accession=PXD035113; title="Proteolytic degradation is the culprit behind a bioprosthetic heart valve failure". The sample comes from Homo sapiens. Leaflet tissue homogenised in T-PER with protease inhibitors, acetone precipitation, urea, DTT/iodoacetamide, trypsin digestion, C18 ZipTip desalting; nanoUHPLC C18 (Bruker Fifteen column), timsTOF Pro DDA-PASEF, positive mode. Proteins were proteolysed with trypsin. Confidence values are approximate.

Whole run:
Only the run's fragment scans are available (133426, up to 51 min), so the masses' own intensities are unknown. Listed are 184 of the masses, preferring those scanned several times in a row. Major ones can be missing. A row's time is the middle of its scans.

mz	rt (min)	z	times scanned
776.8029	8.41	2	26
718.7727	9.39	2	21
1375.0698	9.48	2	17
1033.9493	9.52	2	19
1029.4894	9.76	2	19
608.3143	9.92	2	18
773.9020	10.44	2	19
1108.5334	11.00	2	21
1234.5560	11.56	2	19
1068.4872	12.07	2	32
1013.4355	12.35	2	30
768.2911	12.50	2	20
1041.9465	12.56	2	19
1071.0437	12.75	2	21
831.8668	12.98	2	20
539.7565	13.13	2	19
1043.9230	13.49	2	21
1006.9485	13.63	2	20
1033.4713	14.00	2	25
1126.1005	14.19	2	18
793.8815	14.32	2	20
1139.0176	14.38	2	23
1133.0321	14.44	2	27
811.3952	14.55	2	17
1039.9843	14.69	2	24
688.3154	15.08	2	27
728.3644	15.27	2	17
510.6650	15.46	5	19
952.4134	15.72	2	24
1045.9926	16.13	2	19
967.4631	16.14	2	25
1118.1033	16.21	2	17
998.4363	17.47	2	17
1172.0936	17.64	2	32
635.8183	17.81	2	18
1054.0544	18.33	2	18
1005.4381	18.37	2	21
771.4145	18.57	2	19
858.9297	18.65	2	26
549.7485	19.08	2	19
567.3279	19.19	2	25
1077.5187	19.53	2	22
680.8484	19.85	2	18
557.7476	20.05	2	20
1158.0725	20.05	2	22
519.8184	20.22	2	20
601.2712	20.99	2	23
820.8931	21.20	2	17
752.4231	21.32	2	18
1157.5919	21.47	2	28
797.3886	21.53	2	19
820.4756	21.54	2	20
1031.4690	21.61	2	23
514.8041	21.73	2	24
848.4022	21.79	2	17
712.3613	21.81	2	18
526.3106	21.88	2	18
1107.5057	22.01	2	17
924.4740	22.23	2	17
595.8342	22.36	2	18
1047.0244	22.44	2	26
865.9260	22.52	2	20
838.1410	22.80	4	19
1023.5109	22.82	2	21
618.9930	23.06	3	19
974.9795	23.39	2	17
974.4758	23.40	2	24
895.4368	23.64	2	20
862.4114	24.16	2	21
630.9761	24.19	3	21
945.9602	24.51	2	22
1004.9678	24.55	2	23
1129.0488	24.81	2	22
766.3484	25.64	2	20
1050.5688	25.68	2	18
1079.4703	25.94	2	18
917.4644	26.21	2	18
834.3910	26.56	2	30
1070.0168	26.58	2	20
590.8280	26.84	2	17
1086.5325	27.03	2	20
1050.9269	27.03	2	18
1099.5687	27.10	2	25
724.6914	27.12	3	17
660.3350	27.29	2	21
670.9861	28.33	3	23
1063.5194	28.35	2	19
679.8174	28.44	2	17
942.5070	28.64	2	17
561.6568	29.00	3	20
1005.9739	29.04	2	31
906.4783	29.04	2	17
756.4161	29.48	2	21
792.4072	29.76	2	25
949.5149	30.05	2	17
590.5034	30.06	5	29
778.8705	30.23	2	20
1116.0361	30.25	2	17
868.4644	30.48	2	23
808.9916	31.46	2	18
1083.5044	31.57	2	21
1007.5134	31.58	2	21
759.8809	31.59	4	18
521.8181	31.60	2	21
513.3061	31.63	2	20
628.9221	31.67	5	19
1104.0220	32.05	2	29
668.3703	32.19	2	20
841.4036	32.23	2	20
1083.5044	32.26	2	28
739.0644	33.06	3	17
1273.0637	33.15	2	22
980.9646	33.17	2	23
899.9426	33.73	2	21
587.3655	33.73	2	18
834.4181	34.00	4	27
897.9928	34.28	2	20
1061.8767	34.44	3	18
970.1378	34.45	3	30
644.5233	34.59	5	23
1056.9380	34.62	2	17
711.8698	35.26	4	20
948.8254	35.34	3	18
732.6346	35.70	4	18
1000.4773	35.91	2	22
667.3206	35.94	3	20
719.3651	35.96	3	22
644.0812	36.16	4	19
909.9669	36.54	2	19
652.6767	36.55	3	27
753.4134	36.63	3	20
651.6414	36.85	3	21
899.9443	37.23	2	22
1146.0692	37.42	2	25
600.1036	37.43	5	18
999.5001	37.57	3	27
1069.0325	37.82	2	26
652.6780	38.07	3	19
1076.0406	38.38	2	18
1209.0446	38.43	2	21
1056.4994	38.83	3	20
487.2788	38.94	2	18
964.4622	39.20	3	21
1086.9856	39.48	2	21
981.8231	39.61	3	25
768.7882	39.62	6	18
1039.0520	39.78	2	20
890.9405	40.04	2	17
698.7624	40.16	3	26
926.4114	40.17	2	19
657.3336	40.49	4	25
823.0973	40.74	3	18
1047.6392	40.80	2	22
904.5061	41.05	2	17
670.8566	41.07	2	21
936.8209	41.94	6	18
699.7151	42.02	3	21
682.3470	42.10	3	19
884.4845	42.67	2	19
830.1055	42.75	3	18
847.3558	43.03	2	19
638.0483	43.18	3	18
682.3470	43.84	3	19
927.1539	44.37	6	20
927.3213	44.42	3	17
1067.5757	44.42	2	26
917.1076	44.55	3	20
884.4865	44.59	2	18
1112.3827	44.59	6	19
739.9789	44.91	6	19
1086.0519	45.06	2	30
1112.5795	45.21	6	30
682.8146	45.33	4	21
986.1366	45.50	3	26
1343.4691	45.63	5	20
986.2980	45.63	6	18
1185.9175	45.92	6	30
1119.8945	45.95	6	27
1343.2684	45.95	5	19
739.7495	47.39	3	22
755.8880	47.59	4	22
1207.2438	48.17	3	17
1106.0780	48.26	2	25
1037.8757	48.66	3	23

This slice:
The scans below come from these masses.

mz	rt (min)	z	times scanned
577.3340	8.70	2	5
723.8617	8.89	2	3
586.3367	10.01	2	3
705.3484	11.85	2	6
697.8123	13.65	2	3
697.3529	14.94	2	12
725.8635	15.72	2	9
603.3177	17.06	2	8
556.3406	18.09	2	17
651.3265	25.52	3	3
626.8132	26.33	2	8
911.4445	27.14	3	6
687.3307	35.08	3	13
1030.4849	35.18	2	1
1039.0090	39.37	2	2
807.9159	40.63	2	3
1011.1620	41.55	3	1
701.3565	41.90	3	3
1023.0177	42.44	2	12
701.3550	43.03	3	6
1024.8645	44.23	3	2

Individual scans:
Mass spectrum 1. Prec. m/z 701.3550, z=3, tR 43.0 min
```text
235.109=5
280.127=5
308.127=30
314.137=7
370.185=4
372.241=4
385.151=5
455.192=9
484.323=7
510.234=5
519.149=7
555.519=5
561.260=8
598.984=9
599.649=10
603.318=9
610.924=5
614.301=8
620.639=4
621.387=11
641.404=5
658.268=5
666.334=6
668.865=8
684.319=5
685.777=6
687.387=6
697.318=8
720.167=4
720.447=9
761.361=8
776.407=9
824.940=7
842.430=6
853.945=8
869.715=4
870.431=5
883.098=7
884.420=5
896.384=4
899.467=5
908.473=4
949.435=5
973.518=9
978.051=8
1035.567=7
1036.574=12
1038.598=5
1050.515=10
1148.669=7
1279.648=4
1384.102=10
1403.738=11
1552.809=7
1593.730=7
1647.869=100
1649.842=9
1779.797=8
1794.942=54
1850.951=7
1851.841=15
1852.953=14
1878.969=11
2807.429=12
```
Peak labels: y4 = 484.323, y5 +H = 621.387, y6 +V = 720.447, y8 +WE = 1035.567, y9 +L = 1148.669, y13 = 1647.869, y14 +F = 1794.942, y14^3+ = 598.984, b2 +(cam)-SY = 308.127, b3 +F = 455.192, y11-H2O = 1403.738, a2 = 280.127, PES internal = 314.137
Candidate peptides:
1. (cam)-SYFPESWLWEVHLVPR (very low)

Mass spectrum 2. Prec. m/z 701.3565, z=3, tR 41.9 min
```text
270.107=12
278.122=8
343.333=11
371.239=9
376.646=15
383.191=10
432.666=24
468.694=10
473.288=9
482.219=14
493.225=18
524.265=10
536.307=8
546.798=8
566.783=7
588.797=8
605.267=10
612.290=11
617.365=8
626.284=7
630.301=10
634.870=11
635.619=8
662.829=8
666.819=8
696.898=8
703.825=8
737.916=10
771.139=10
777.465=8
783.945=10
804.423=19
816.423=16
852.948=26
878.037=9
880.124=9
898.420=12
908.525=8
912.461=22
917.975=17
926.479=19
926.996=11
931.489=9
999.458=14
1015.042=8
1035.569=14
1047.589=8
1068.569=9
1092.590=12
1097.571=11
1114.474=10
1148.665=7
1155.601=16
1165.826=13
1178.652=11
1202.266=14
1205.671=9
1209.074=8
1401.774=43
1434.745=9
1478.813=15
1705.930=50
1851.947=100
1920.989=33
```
Peak labels: y3 +VPR = 371.239, y6 +VH(cam)L = 777.465, y8 +WE = 1092.590, y8^2+ = 546.798, y9 +L = 1205.671, y12^2+ +ESW = 804.423, y13^2+ +P = 852.948, y14 +F = 1851.947, y14^2+ = 926.479, y14-NH3^2+ = 917.975
Candidate peptides:
1. SYFPESWLWEVH(cam)LVPR (moderate)

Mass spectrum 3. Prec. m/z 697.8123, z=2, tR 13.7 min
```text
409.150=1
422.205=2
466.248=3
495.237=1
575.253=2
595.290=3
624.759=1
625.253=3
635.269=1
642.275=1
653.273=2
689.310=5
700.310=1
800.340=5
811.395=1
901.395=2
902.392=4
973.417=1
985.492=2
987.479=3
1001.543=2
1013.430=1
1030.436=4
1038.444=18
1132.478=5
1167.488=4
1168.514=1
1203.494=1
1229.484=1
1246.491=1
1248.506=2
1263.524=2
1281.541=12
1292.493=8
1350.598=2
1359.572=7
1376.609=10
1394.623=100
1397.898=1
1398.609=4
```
Peak labels: y4 = 422.205, y6 +C(cam)A = 653.273, y7 +F = 800.340, y8 +T = 901.395, y9 +H = 1038.444, y10 +E = 1167.488, y11 +N = 1281.541, b5 = 595.290, b7 +FC(cam) = 902.392, b8 +A = 973.417, b9 +G = 1030.436, b11 +MS = 1248.506, b11^2+ = 624.759, y6-H2O = 635.269, y11-H2O = 1263.524, prec = 1394.623, TFC(cam) internal = 409.150
Candidate peptides:
1. LNEHTFC(cam)AGMSK (very high)

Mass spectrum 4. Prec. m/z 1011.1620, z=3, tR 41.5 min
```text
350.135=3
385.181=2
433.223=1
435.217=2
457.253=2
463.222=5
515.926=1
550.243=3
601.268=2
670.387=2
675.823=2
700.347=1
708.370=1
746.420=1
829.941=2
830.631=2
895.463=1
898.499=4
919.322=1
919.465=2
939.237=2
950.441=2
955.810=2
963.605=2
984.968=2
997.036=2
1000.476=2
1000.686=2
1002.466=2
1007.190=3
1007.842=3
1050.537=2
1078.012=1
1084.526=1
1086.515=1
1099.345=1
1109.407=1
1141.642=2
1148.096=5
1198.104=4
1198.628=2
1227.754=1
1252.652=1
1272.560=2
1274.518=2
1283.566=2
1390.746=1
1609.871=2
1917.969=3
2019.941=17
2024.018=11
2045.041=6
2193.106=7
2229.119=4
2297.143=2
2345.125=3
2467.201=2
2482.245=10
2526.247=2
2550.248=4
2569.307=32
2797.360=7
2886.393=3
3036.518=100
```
Peak labels: y6 = 670.387, y8 +DL = 898.499, y16 = 1917.969, y18 +FQ = 2193.106, y20^2+ +TT = 1198.104, y21 +S = 2482.245, y22 +S = 2569.307, y24 +DI = 2797.360, b3 +FSD = 350.135, b4 +I = 463.222, b5 +S = 550.243, b11 = 1274.518, y13-H2O^2+ = 746.420
Candidate peptides:
1. FSDISSTTFQC(cam)FTQLQELDLTATHLK (high)

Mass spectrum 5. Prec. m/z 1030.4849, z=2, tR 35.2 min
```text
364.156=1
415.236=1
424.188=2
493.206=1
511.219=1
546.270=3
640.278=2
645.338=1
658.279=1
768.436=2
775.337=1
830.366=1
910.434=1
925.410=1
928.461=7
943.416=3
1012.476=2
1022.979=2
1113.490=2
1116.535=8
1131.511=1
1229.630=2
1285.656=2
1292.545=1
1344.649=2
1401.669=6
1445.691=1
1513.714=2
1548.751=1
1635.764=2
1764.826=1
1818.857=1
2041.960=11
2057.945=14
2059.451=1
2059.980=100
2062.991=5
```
Peak labels: y6 = 768.436, y11 = 1285.656, y12 +C(cam) = 1445.691, b6 = 775.337, b11 = 1292.545, prec = 2059.980
Candidate peptides:
1. EIKDEC(cam)PSAFDGLYFLR (low)

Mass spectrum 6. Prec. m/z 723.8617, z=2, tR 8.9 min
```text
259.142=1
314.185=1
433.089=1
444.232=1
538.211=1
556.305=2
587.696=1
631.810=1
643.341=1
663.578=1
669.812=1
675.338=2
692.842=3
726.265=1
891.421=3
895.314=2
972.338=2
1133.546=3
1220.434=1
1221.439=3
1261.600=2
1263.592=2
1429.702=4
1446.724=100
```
Peak labels: y6 = 675.338, y8 +SE = 891.421, y10 +EL = 1133.546, y11 +Q = 1261.600, b2 +K(cam)Q = 314.185, b4 +EL = 556.305, b5 +S = 643.341, y2-NH3 = 259.142, prec = 1446.724
Candidate peptides:
1. K(cam)QELSEAEQATR (very low)
2. (cam)-KQELSEAEQATR (very low)
Too few site-determining ions to place the modification firmly.

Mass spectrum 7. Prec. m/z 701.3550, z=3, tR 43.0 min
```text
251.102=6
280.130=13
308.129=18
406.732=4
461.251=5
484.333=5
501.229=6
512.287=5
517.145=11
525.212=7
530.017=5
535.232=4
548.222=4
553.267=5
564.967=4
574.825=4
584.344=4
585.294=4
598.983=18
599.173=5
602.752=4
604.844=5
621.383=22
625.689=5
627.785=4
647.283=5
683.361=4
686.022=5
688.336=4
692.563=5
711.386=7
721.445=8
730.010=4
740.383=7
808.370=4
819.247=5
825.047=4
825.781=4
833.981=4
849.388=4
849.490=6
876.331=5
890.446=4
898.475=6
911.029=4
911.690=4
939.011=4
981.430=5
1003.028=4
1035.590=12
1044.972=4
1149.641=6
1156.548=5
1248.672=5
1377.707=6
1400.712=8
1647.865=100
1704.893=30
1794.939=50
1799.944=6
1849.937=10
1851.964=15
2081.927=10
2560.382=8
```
Peak labels: y4 = 484.333, y5 +H = 621.383, y7 +EV = 849.490, y8 +W = 1035.590, y9^2+ +L = 574.825, y11^2+ +SW = 711.386, y13 +PE = 1647.865, y14 +F = 1794.939, y14^3+ = 598.983, b2 +(cam)-SY = 308.129, a2 = 280.130
Candidate peptides:
1. (cam)-SYFPESWLWEVHLVPR (low)
2. SYFPE(cam)SWLWEVHLVPR (very low)
Too few site-determining ions to place the modification firmly.

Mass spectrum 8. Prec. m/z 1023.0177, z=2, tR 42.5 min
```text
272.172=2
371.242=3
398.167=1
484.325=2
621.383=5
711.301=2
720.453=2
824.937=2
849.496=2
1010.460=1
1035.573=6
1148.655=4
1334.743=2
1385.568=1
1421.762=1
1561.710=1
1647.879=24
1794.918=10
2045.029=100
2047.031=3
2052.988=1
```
Peak labels: y2 +PR = 272.172, y3 +V = 371.242, y4 +L = 484.325, y5 +H = 621.383, y6 +V = 720.453, y7 +E = 849.496, y8 +W = 1035.573, y9 +L = 1148.655, y10 +W = 1334.743, y11 +S = 1421.762, y13 +PE = 1647.879, y14 +F = 1794.918, b3 +SYF = 398.167, b6 +PES = 711.301, b8 +WL = 1010.460, b12 = 1561.710, prec = 2045.029
Candidate peptides:
1. SYFPESWLWEVHLVPR (very high)

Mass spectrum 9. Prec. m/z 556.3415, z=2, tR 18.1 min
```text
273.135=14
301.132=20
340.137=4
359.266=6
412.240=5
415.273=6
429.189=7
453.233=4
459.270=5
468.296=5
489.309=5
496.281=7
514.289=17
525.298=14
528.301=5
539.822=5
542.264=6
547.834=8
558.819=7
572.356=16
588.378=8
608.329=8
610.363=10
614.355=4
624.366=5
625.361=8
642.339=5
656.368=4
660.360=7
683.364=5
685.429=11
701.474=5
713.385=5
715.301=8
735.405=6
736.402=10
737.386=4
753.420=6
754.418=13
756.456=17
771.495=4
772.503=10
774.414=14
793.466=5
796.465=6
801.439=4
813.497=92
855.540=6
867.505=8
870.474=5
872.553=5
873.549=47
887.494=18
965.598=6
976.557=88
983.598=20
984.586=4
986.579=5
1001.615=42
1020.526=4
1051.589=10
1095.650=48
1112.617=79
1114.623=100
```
Peak labels: none made
Candidate peptides: no confident match

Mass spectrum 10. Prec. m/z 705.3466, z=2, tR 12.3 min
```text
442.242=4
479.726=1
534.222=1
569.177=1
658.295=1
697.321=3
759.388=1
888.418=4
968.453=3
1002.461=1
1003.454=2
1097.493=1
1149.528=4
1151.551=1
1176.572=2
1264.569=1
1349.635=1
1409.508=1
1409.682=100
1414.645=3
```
Peak labels: y8 = 968.453, y9 +E = 1097.493, b3 +(cam)-RVE = 442.242, b6 +PYG = 759.388, b7 +E = 888.418, b8 +N = 1002.461, b9 +F = 1149.528, prec = 1409.682
Candidate peptides:
1. (cam)-RVEPYGENFNK (very low)

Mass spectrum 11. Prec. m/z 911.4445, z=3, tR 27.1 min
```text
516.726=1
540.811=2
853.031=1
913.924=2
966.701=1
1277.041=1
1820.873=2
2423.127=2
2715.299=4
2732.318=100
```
Peak labels: y9^2+ = 540.811, b21 = 2423.127, prec = 2732.318
Candidate peptides:
1. C(cam)PFPSRPDN(deam)GFVNYPAKPTLYYK (low)
2. C(cam)PFPSRPDNGFVN(deam)YPAKPTLYYK (very low)
Too few site-determining ions to place the modification firmly.

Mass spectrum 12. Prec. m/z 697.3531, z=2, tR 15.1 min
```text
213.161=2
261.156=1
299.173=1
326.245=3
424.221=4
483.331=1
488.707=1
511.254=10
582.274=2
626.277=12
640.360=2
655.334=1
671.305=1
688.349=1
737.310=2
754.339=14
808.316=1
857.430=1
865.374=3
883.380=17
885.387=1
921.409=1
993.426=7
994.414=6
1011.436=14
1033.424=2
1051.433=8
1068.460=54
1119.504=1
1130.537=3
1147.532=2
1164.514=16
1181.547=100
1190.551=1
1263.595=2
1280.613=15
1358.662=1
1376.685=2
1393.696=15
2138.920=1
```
Peak labels: y3 +GGK = 261.156, y4 +Y = 424.221, y5 +S = 511.254, y6 +D = 626.277, y7 +Q = 754.339, y8 +E = 883.380, y9 +Q = 1011.436, y10 +G = 1068.460, y11 +L = 1181.547, y12 +V = 1280.613, b2 +IV = 213.161, b3 +L = 326.245, b6 +GQE = 640.360, b11 = 1190.551, y7-NH3 = 737.310, y8-H2O = 865.374, y9-H2O = 993.426, y9-NH3 = 994.414, y10-NH3 = 1051.433, y11-NH3 = 1164.514, y11-H2O^2+ = 582.274, y12-NH3 = 1263.595, prec-H2O^2+ = 688.349, prec = 1393.696, LGQ internal = 299.173
Candidate peptides:
1. IVLGQEQDSYGGK (very high)

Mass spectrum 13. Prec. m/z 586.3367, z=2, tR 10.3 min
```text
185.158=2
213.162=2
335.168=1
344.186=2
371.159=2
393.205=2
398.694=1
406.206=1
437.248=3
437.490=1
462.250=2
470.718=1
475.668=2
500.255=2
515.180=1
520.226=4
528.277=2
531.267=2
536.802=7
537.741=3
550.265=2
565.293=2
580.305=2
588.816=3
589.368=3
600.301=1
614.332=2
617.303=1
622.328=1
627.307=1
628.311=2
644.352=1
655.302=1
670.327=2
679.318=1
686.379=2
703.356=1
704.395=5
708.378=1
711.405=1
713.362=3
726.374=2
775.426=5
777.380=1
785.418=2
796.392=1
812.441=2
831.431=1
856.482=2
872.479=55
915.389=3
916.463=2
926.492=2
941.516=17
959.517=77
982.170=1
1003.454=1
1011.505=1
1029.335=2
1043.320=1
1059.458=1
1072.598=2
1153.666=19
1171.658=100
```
Peak labels: y5 = 589.368, y6 +D = 704.395, y7 +A = 775.426, y8 +P = 872.479, y9 +S = 959.517, y10 +L = 1072.598, y10^2+ = 536.802, b2 +VL = 213.162, b7 = 711.405, b8 +T = 812.441, b9 +N = 926.492, y6-H2O = 686.379, y6-NH3^2+ = 344.186, y9-H2O = 941.516, b6-H2O = 565.293, PADKTN internal = 627.307
Candidate peptides:
1. VLSPADKTNVK (very high)

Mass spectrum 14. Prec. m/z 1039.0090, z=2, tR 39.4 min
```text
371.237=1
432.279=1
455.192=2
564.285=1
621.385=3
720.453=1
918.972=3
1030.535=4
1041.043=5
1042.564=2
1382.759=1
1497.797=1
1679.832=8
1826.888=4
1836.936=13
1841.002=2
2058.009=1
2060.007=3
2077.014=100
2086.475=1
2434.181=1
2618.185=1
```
Peak labels: y3 +VPR = 371.237, y5 +HL = 621.385, y6 +V = 720.453, y13 = 1679.832, y14 +F = 1826.888
Candidate peptides:
1. SYFPESW(diox)LWEVHLVPR (very low)
2. SYFPESWLW(diox)EVHLVPR (very low)
Too few site-determining ions to place the modification firmly.

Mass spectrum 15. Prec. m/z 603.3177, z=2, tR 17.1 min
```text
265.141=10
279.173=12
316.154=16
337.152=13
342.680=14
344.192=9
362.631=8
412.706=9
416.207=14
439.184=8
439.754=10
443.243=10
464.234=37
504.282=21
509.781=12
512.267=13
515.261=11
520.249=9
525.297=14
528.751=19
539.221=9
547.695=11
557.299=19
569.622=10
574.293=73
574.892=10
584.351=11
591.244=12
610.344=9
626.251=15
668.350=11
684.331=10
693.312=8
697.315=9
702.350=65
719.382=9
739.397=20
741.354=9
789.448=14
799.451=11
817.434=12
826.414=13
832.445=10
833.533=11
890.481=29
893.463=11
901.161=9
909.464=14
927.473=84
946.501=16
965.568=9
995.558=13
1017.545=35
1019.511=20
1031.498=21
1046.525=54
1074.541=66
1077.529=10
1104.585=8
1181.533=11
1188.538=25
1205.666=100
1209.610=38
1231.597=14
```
Peak labels: y2 +FI = 279.173, y4 +PQ = 504.282, y8 = 946.501, y9 +A = 1017.545, y10 +S = 1104.585, b6 = 574.293, b7 +Q = 702.350, b9 +PQ = 927.473, b9^2+ = 464.234, b10 +F = 1074.541, b7-H2O = 684.331, b7-H2O^2+ = 342.680, b9-H2O = 909.464
Candidate peptides:
1. TSAGTRQPQFI (very high)

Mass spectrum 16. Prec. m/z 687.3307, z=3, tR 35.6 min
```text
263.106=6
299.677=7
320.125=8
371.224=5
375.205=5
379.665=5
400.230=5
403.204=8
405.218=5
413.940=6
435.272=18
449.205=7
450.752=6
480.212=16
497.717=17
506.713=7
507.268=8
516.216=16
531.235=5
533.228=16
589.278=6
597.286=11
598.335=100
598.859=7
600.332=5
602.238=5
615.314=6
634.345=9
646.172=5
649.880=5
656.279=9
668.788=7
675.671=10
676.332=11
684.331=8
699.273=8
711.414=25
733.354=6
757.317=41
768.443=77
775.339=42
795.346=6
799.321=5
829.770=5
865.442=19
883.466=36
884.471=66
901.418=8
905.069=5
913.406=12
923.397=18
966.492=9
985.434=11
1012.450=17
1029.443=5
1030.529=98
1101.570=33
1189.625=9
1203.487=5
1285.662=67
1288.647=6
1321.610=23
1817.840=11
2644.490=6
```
Peak labels: y3 +FLR = 435.272, y4 +Y = 598.335, y4^2+ = 299.677, y5 +L = 711.414, y6 +G = 768.443, y7 +D = 883.466, y8 +F = 1030.529, y9 +A = 1101.570, y11 +PS = 1285.662, y15 = 1817.840, b3 +EIK = 371.224, b6 +DEC(cam) = 775.339, b8^2+ +PS = 480.212, y7-H2O = 865.442, y8-NH3^2+ = 507.268, b5-H2O = 597.286, b6-H2O = 757.317, b9-H2O = 1012.450, FDG internal = 320.125, DGLY internal = 449.205
Candidate peptides:
1. EIKDEC(cam)PSAFDGLYFLR (very high)

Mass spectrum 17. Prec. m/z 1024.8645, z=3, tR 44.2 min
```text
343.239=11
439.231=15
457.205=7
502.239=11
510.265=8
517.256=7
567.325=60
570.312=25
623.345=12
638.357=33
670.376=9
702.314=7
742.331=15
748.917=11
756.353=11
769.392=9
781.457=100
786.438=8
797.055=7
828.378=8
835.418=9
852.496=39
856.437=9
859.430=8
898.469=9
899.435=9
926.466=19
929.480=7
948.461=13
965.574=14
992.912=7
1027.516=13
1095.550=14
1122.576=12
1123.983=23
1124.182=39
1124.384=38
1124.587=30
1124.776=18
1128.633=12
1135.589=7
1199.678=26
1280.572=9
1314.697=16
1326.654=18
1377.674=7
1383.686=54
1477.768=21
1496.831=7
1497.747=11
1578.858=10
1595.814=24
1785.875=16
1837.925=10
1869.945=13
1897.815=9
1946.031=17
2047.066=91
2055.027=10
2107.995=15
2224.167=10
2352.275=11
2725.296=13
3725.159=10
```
Peak labels: y3 +KPV = 343.239, y7 = 781.457, y8 +A = 852.496, y9 +L = 965.574, y10 +Y = 1128.633, y11 +A = 1199.678, y12 +D = 1314.697, y13 +Y = 1477.768, b8 = 756.353, b10 +AV = 926.466, b11 +T = 1027.516, b14 +LDA = 1326.654, b15 +G = 1383.686, b17 +LV = 1595.814, b21 = 2107.995, b12-H2O = 1122.576, a10 = 898.469, PNNL internal = 439.231, PNNLK internal = 567.325
Candidate peptides:
1. AIAANEADAVTLDAGLVYDAYLAPNNLKPV (high)

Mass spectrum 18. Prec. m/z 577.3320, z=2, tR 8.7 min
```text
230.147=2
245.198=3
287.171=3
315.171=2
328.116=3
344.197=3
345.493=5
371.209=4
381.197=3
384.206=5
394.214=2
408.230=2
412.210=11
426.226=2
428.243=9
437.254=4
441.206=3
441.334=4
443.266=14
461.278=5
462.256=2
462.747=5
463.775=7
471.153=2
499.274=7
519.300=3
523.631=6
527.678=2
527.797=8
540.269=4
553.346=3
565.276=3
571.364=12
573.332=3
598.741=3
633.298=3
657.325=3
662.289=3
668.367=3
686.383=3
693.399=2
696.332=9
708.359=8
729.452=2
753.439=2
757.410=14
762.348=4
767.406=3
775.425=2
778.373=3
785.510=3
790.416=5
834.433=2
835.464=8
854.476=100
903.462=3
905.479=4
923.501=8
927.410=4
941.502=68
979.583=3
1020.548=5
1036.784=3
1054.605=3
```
Against scan 13, this peptide measures about 18.01 Da lighter. Moved by the same mass: scan 13's y5 to 571.364, y6 to 686.383, y7 to 757.410, y8 to 854.476, y9 to 941.502.
Peak labels: y4 = 443.266, y5 +K = 571.364, y6 +D = 686.383, y7 +A = 757.410, y8 +P = 854.476, y9 +S = 941.502, y10 +L = 1054.605, y10^2+ = 527.797, y5-H2O = 553.346, y6-H2O = 668.367, y9-H2O = 923.501, y9-H2O^2+ = 462.256, y9-NH3^2+ = 462.747, b7-H2O = 693.399
Candidate peptides:
1. VLSPADKT(-h2o)NVK (moderate)

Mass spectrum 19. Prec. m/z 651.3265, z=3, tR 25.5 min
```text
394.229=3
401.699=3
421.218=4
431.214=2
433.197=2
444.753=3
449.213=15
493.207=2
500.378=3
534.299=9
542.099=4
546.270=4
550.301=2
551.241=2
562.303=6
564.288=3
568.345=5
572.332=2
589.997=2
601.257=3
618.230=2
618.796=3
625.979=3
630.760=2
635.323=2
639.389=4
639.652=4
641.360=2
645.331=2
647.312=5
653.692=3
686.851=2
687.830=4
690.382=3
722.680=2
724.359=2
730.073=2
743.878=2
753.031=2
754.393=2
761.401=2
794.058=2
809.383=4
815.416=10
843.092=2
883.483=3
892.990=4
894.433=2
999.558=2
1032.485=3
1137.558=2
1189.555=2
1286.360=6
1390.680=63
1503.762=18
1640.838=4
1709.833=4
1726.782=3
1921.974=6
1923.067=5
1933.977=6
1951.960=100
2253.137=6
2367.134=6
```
Peak labels: y6 = 815.416, y10^2+ = 647.312, y11 +P = 1390.680, y12 +L = 1503.762, y13 +H = 1640.838, y14 +S(-h2o) = 1709.833, b4 = 449.213, b5 +L = 562.303, b10 = 1137.558, y5-NH3 = 635.323, y9-NH3 = 1189.555, y12-NH3^2+ = 743.878, a4 = 421.218, prec-H2O^3+ = 645.331, prec = 1951.960
Candidate peptides:
1. ELS(-h2o)HLPSLYDYSAYRR (very low)
2. E(-h2o)LSHLPSLYDYSAYRR (very low)
Too few site-determining ions to place the modification firmly.

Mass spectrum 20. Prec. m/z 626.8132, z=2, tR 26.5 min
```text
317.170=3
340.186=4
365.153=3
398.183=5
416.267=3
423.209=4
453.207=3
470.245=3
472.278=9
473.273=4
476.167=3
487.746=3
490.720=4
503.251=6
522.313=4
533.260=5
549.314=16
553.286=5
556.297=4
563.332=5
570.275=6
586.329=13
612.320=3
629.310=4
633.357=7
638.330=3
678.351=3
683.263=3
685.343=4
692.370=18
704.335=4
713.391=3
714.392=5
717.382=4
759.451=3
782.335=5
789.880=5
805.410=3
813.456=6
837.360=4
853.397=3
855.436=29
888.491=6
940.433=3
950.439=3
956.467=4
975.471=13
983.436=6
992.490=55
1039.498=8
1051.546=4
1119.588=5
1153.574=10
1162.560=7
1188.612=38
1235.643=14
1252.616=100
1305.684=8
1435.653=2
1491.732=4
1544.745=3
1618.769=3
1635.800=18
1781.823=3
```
Peak labels: y3 +LQR = 416.267, y4 +F = 563.332, y5 +E = 692.370, y6 +Y = 855.436, y7 +H = 992.490, y8^2+ +L = 553.286, b3 +M(ox)LH = 398.183, b6 +YEF = 837.360, b7 +L = 950.439, y7-NH3 = 975.471, y7-H2O^2+ = 487.746, prec = 1252.616
Candidate peptides:
1. M(ox)LHYEFLQR (very high)

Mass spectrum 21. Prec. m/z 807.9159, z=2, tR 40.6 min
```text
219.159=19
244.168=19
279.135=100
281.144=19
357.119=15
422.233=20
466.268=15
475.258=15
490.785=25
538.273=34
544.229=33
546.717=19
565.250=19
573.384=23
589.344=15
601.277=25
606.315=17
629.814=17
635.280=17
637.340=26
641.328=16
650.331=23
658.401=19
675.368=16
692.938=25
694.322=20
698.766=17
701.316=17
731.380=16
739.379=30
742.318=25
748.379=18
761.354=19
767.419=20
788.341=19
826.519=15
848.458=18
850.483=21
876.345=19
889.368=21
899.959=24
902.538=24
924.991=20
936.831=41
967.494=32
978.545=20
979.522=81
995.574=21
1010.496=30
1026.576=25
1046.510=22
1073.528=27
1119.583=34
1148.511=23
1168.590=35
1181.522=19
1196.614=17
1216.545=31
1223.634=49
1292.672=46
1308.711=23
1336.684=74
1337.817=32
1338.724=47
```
Peak labels: y2 +PY = 279.135, b5 = 589.344, b8 +FLE = 978.545, b10 +MN = 1223.634
Candidate peptides:
1. VFKDVFLEMNIPY (moderate)

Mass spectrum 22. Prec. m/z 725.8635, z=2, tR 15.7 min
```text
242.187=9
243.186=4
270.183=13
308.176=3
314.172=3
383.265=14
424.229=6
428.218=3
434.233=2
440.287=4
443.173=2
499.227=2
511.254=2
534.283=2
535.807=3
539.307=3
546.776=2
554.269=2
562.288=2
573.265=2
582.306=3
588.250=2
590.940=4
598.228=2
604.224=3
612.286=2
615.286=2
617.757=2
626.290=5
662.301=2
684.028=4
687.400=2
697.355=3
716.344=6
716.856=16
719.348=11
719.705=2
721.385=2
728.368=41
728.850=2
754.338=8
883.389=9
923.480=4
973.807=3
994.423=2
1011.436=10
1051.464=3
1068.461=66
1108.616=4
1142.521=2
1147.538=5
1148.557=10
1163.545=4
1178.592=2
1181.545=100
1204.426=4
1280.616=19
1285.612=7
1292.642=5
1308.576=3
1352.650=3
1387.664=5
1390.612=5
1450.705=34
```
Relative to scan 12, the neutral mass is about 57.02 Da heavier. The peaks in common include that scan's y5, y6, y7, y8, y9, y10, y11 and y12. Shifted by that mass: scan 12's b2 to 270.183, b3 to 383.265.
Peak labels: y5 = 511.254, y6 +D = 626.290, y7 +Q = 754.338, y8 +E = 883.389, y9 +Q = 1011.436, y10 +G = 1068.461, y11 +L = 1181.545, y12 +V = 1280.616, b2 +(cam)-IV = 270.183, b3 +L = 383.265, b4 +G = 440.287, y9-NH3 = 994.423, y11-H2O = 1163.545, a2 = 242.187, prec-H2O^2+ = 716.856, LGQE internal = 428.218
Candidate peptides:
1. (cam)-IVLGQEQDSYGGK (high)

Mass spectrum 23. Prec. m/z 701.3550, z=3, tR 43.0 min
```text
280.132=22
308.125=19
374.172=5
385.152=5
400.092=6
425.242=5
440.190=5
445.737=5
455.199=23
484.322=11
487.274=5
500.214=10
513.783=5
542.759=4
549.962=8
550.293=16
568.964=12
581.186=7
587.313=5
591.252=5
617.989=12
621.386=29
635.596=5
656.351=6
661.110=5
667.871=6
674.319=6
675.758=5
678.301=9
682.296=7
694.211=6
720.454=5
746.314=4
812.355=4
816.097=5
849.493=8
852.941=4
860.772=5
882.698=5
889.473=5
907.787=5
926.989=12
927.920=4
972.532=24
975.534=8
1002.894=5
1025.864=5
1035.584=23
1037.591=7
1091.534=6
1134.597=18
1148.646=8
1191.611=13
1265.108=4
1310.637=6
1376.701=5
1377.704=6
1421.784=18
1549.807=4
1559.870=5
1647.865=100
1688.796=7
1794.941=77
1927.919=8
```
Compared with scan 8, the neutral mass is about 57.02 Da heavier. The peaks in common include that scan's y5, y6, y7, y8, y9, y11, y13 and y14. Moved by the same mass: that scan's b3 to 455.199.
Peak labels: y4 = 484.322, y5 +H = 621.386, y6 +V = 720.454, y7 +E = 849.493, y8 +W = 1035.584, y9 +L = 1148.646, y10^2+ +W = 667.871, y11 +S = 1421.784, y13 +PE = 1647.865, y13^3+ = 549.962, y14 +F = 1794.941, b2 +(cam)-SY = 308.125, b3 +F = 455.199, b15 = 1927.919, y14-NH3^2+ = 889.473, a2 = 280.132, FPE internal = 374.172, PESW internal = 500.214, y13^3+ iso1 = 550.293
Candidate peptides:
1. (cam)-SYFPESWLWEVHLVPR (moderate)

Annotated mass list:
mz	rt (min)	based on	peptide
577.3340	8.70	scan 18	VLSPADKT(-h2o)NVK (uncertain)
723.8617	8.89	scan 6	K(cam)QELSEAEQATR (only a guess)
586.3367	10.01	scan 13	VLSPADKTNVK
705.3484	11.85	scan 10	(cam)-RVEPYGENFNK (only a guess)
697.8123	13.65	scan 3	LNEHTFC(cam)AGMSK
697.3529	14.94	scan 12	IVLGQEQDSYGGK
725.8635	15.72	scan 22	(cam)-IVLGQEQDSYGGK
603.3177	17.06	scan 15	TSAGTRQPQFI
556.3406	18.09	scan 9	no label
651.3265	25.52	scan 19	ELS(-h2o)HLPSLYDYSAYRR (only a guess)
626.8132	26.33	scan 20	M(ox)LHYEFLQR
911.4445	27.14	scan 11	C(cam)PFPSRPDN(deam)GFVNYPAKPTLYYK (only a guess)
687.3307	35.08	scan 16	EIKDEC(cam)PSAFDGLYFLR
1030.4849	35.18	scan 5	EIKDEC(cam)PSAFDGLYFLR (uncertain)
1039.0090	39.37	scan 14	SYFPESW(diox)LWEVHLVPR (only a guess)
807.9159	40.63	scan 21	VFKDVFLEMNIPY (uncertain)
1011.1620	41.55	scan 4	FSDISSTTFQC(cam)FTQLQELDLTATHLK
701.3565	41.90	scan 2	SYFPESWLWEVH(cam)LVPR (uncertain)
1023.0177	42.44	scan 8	SYFPESWLWEVHLVPR
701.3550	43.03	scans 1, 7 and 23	(cam)-SYFPESWLWEVHLVPR (uncertain)
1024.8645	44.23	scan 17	AIAANEADAVTLDAGLVYDAYLAPNNLKPV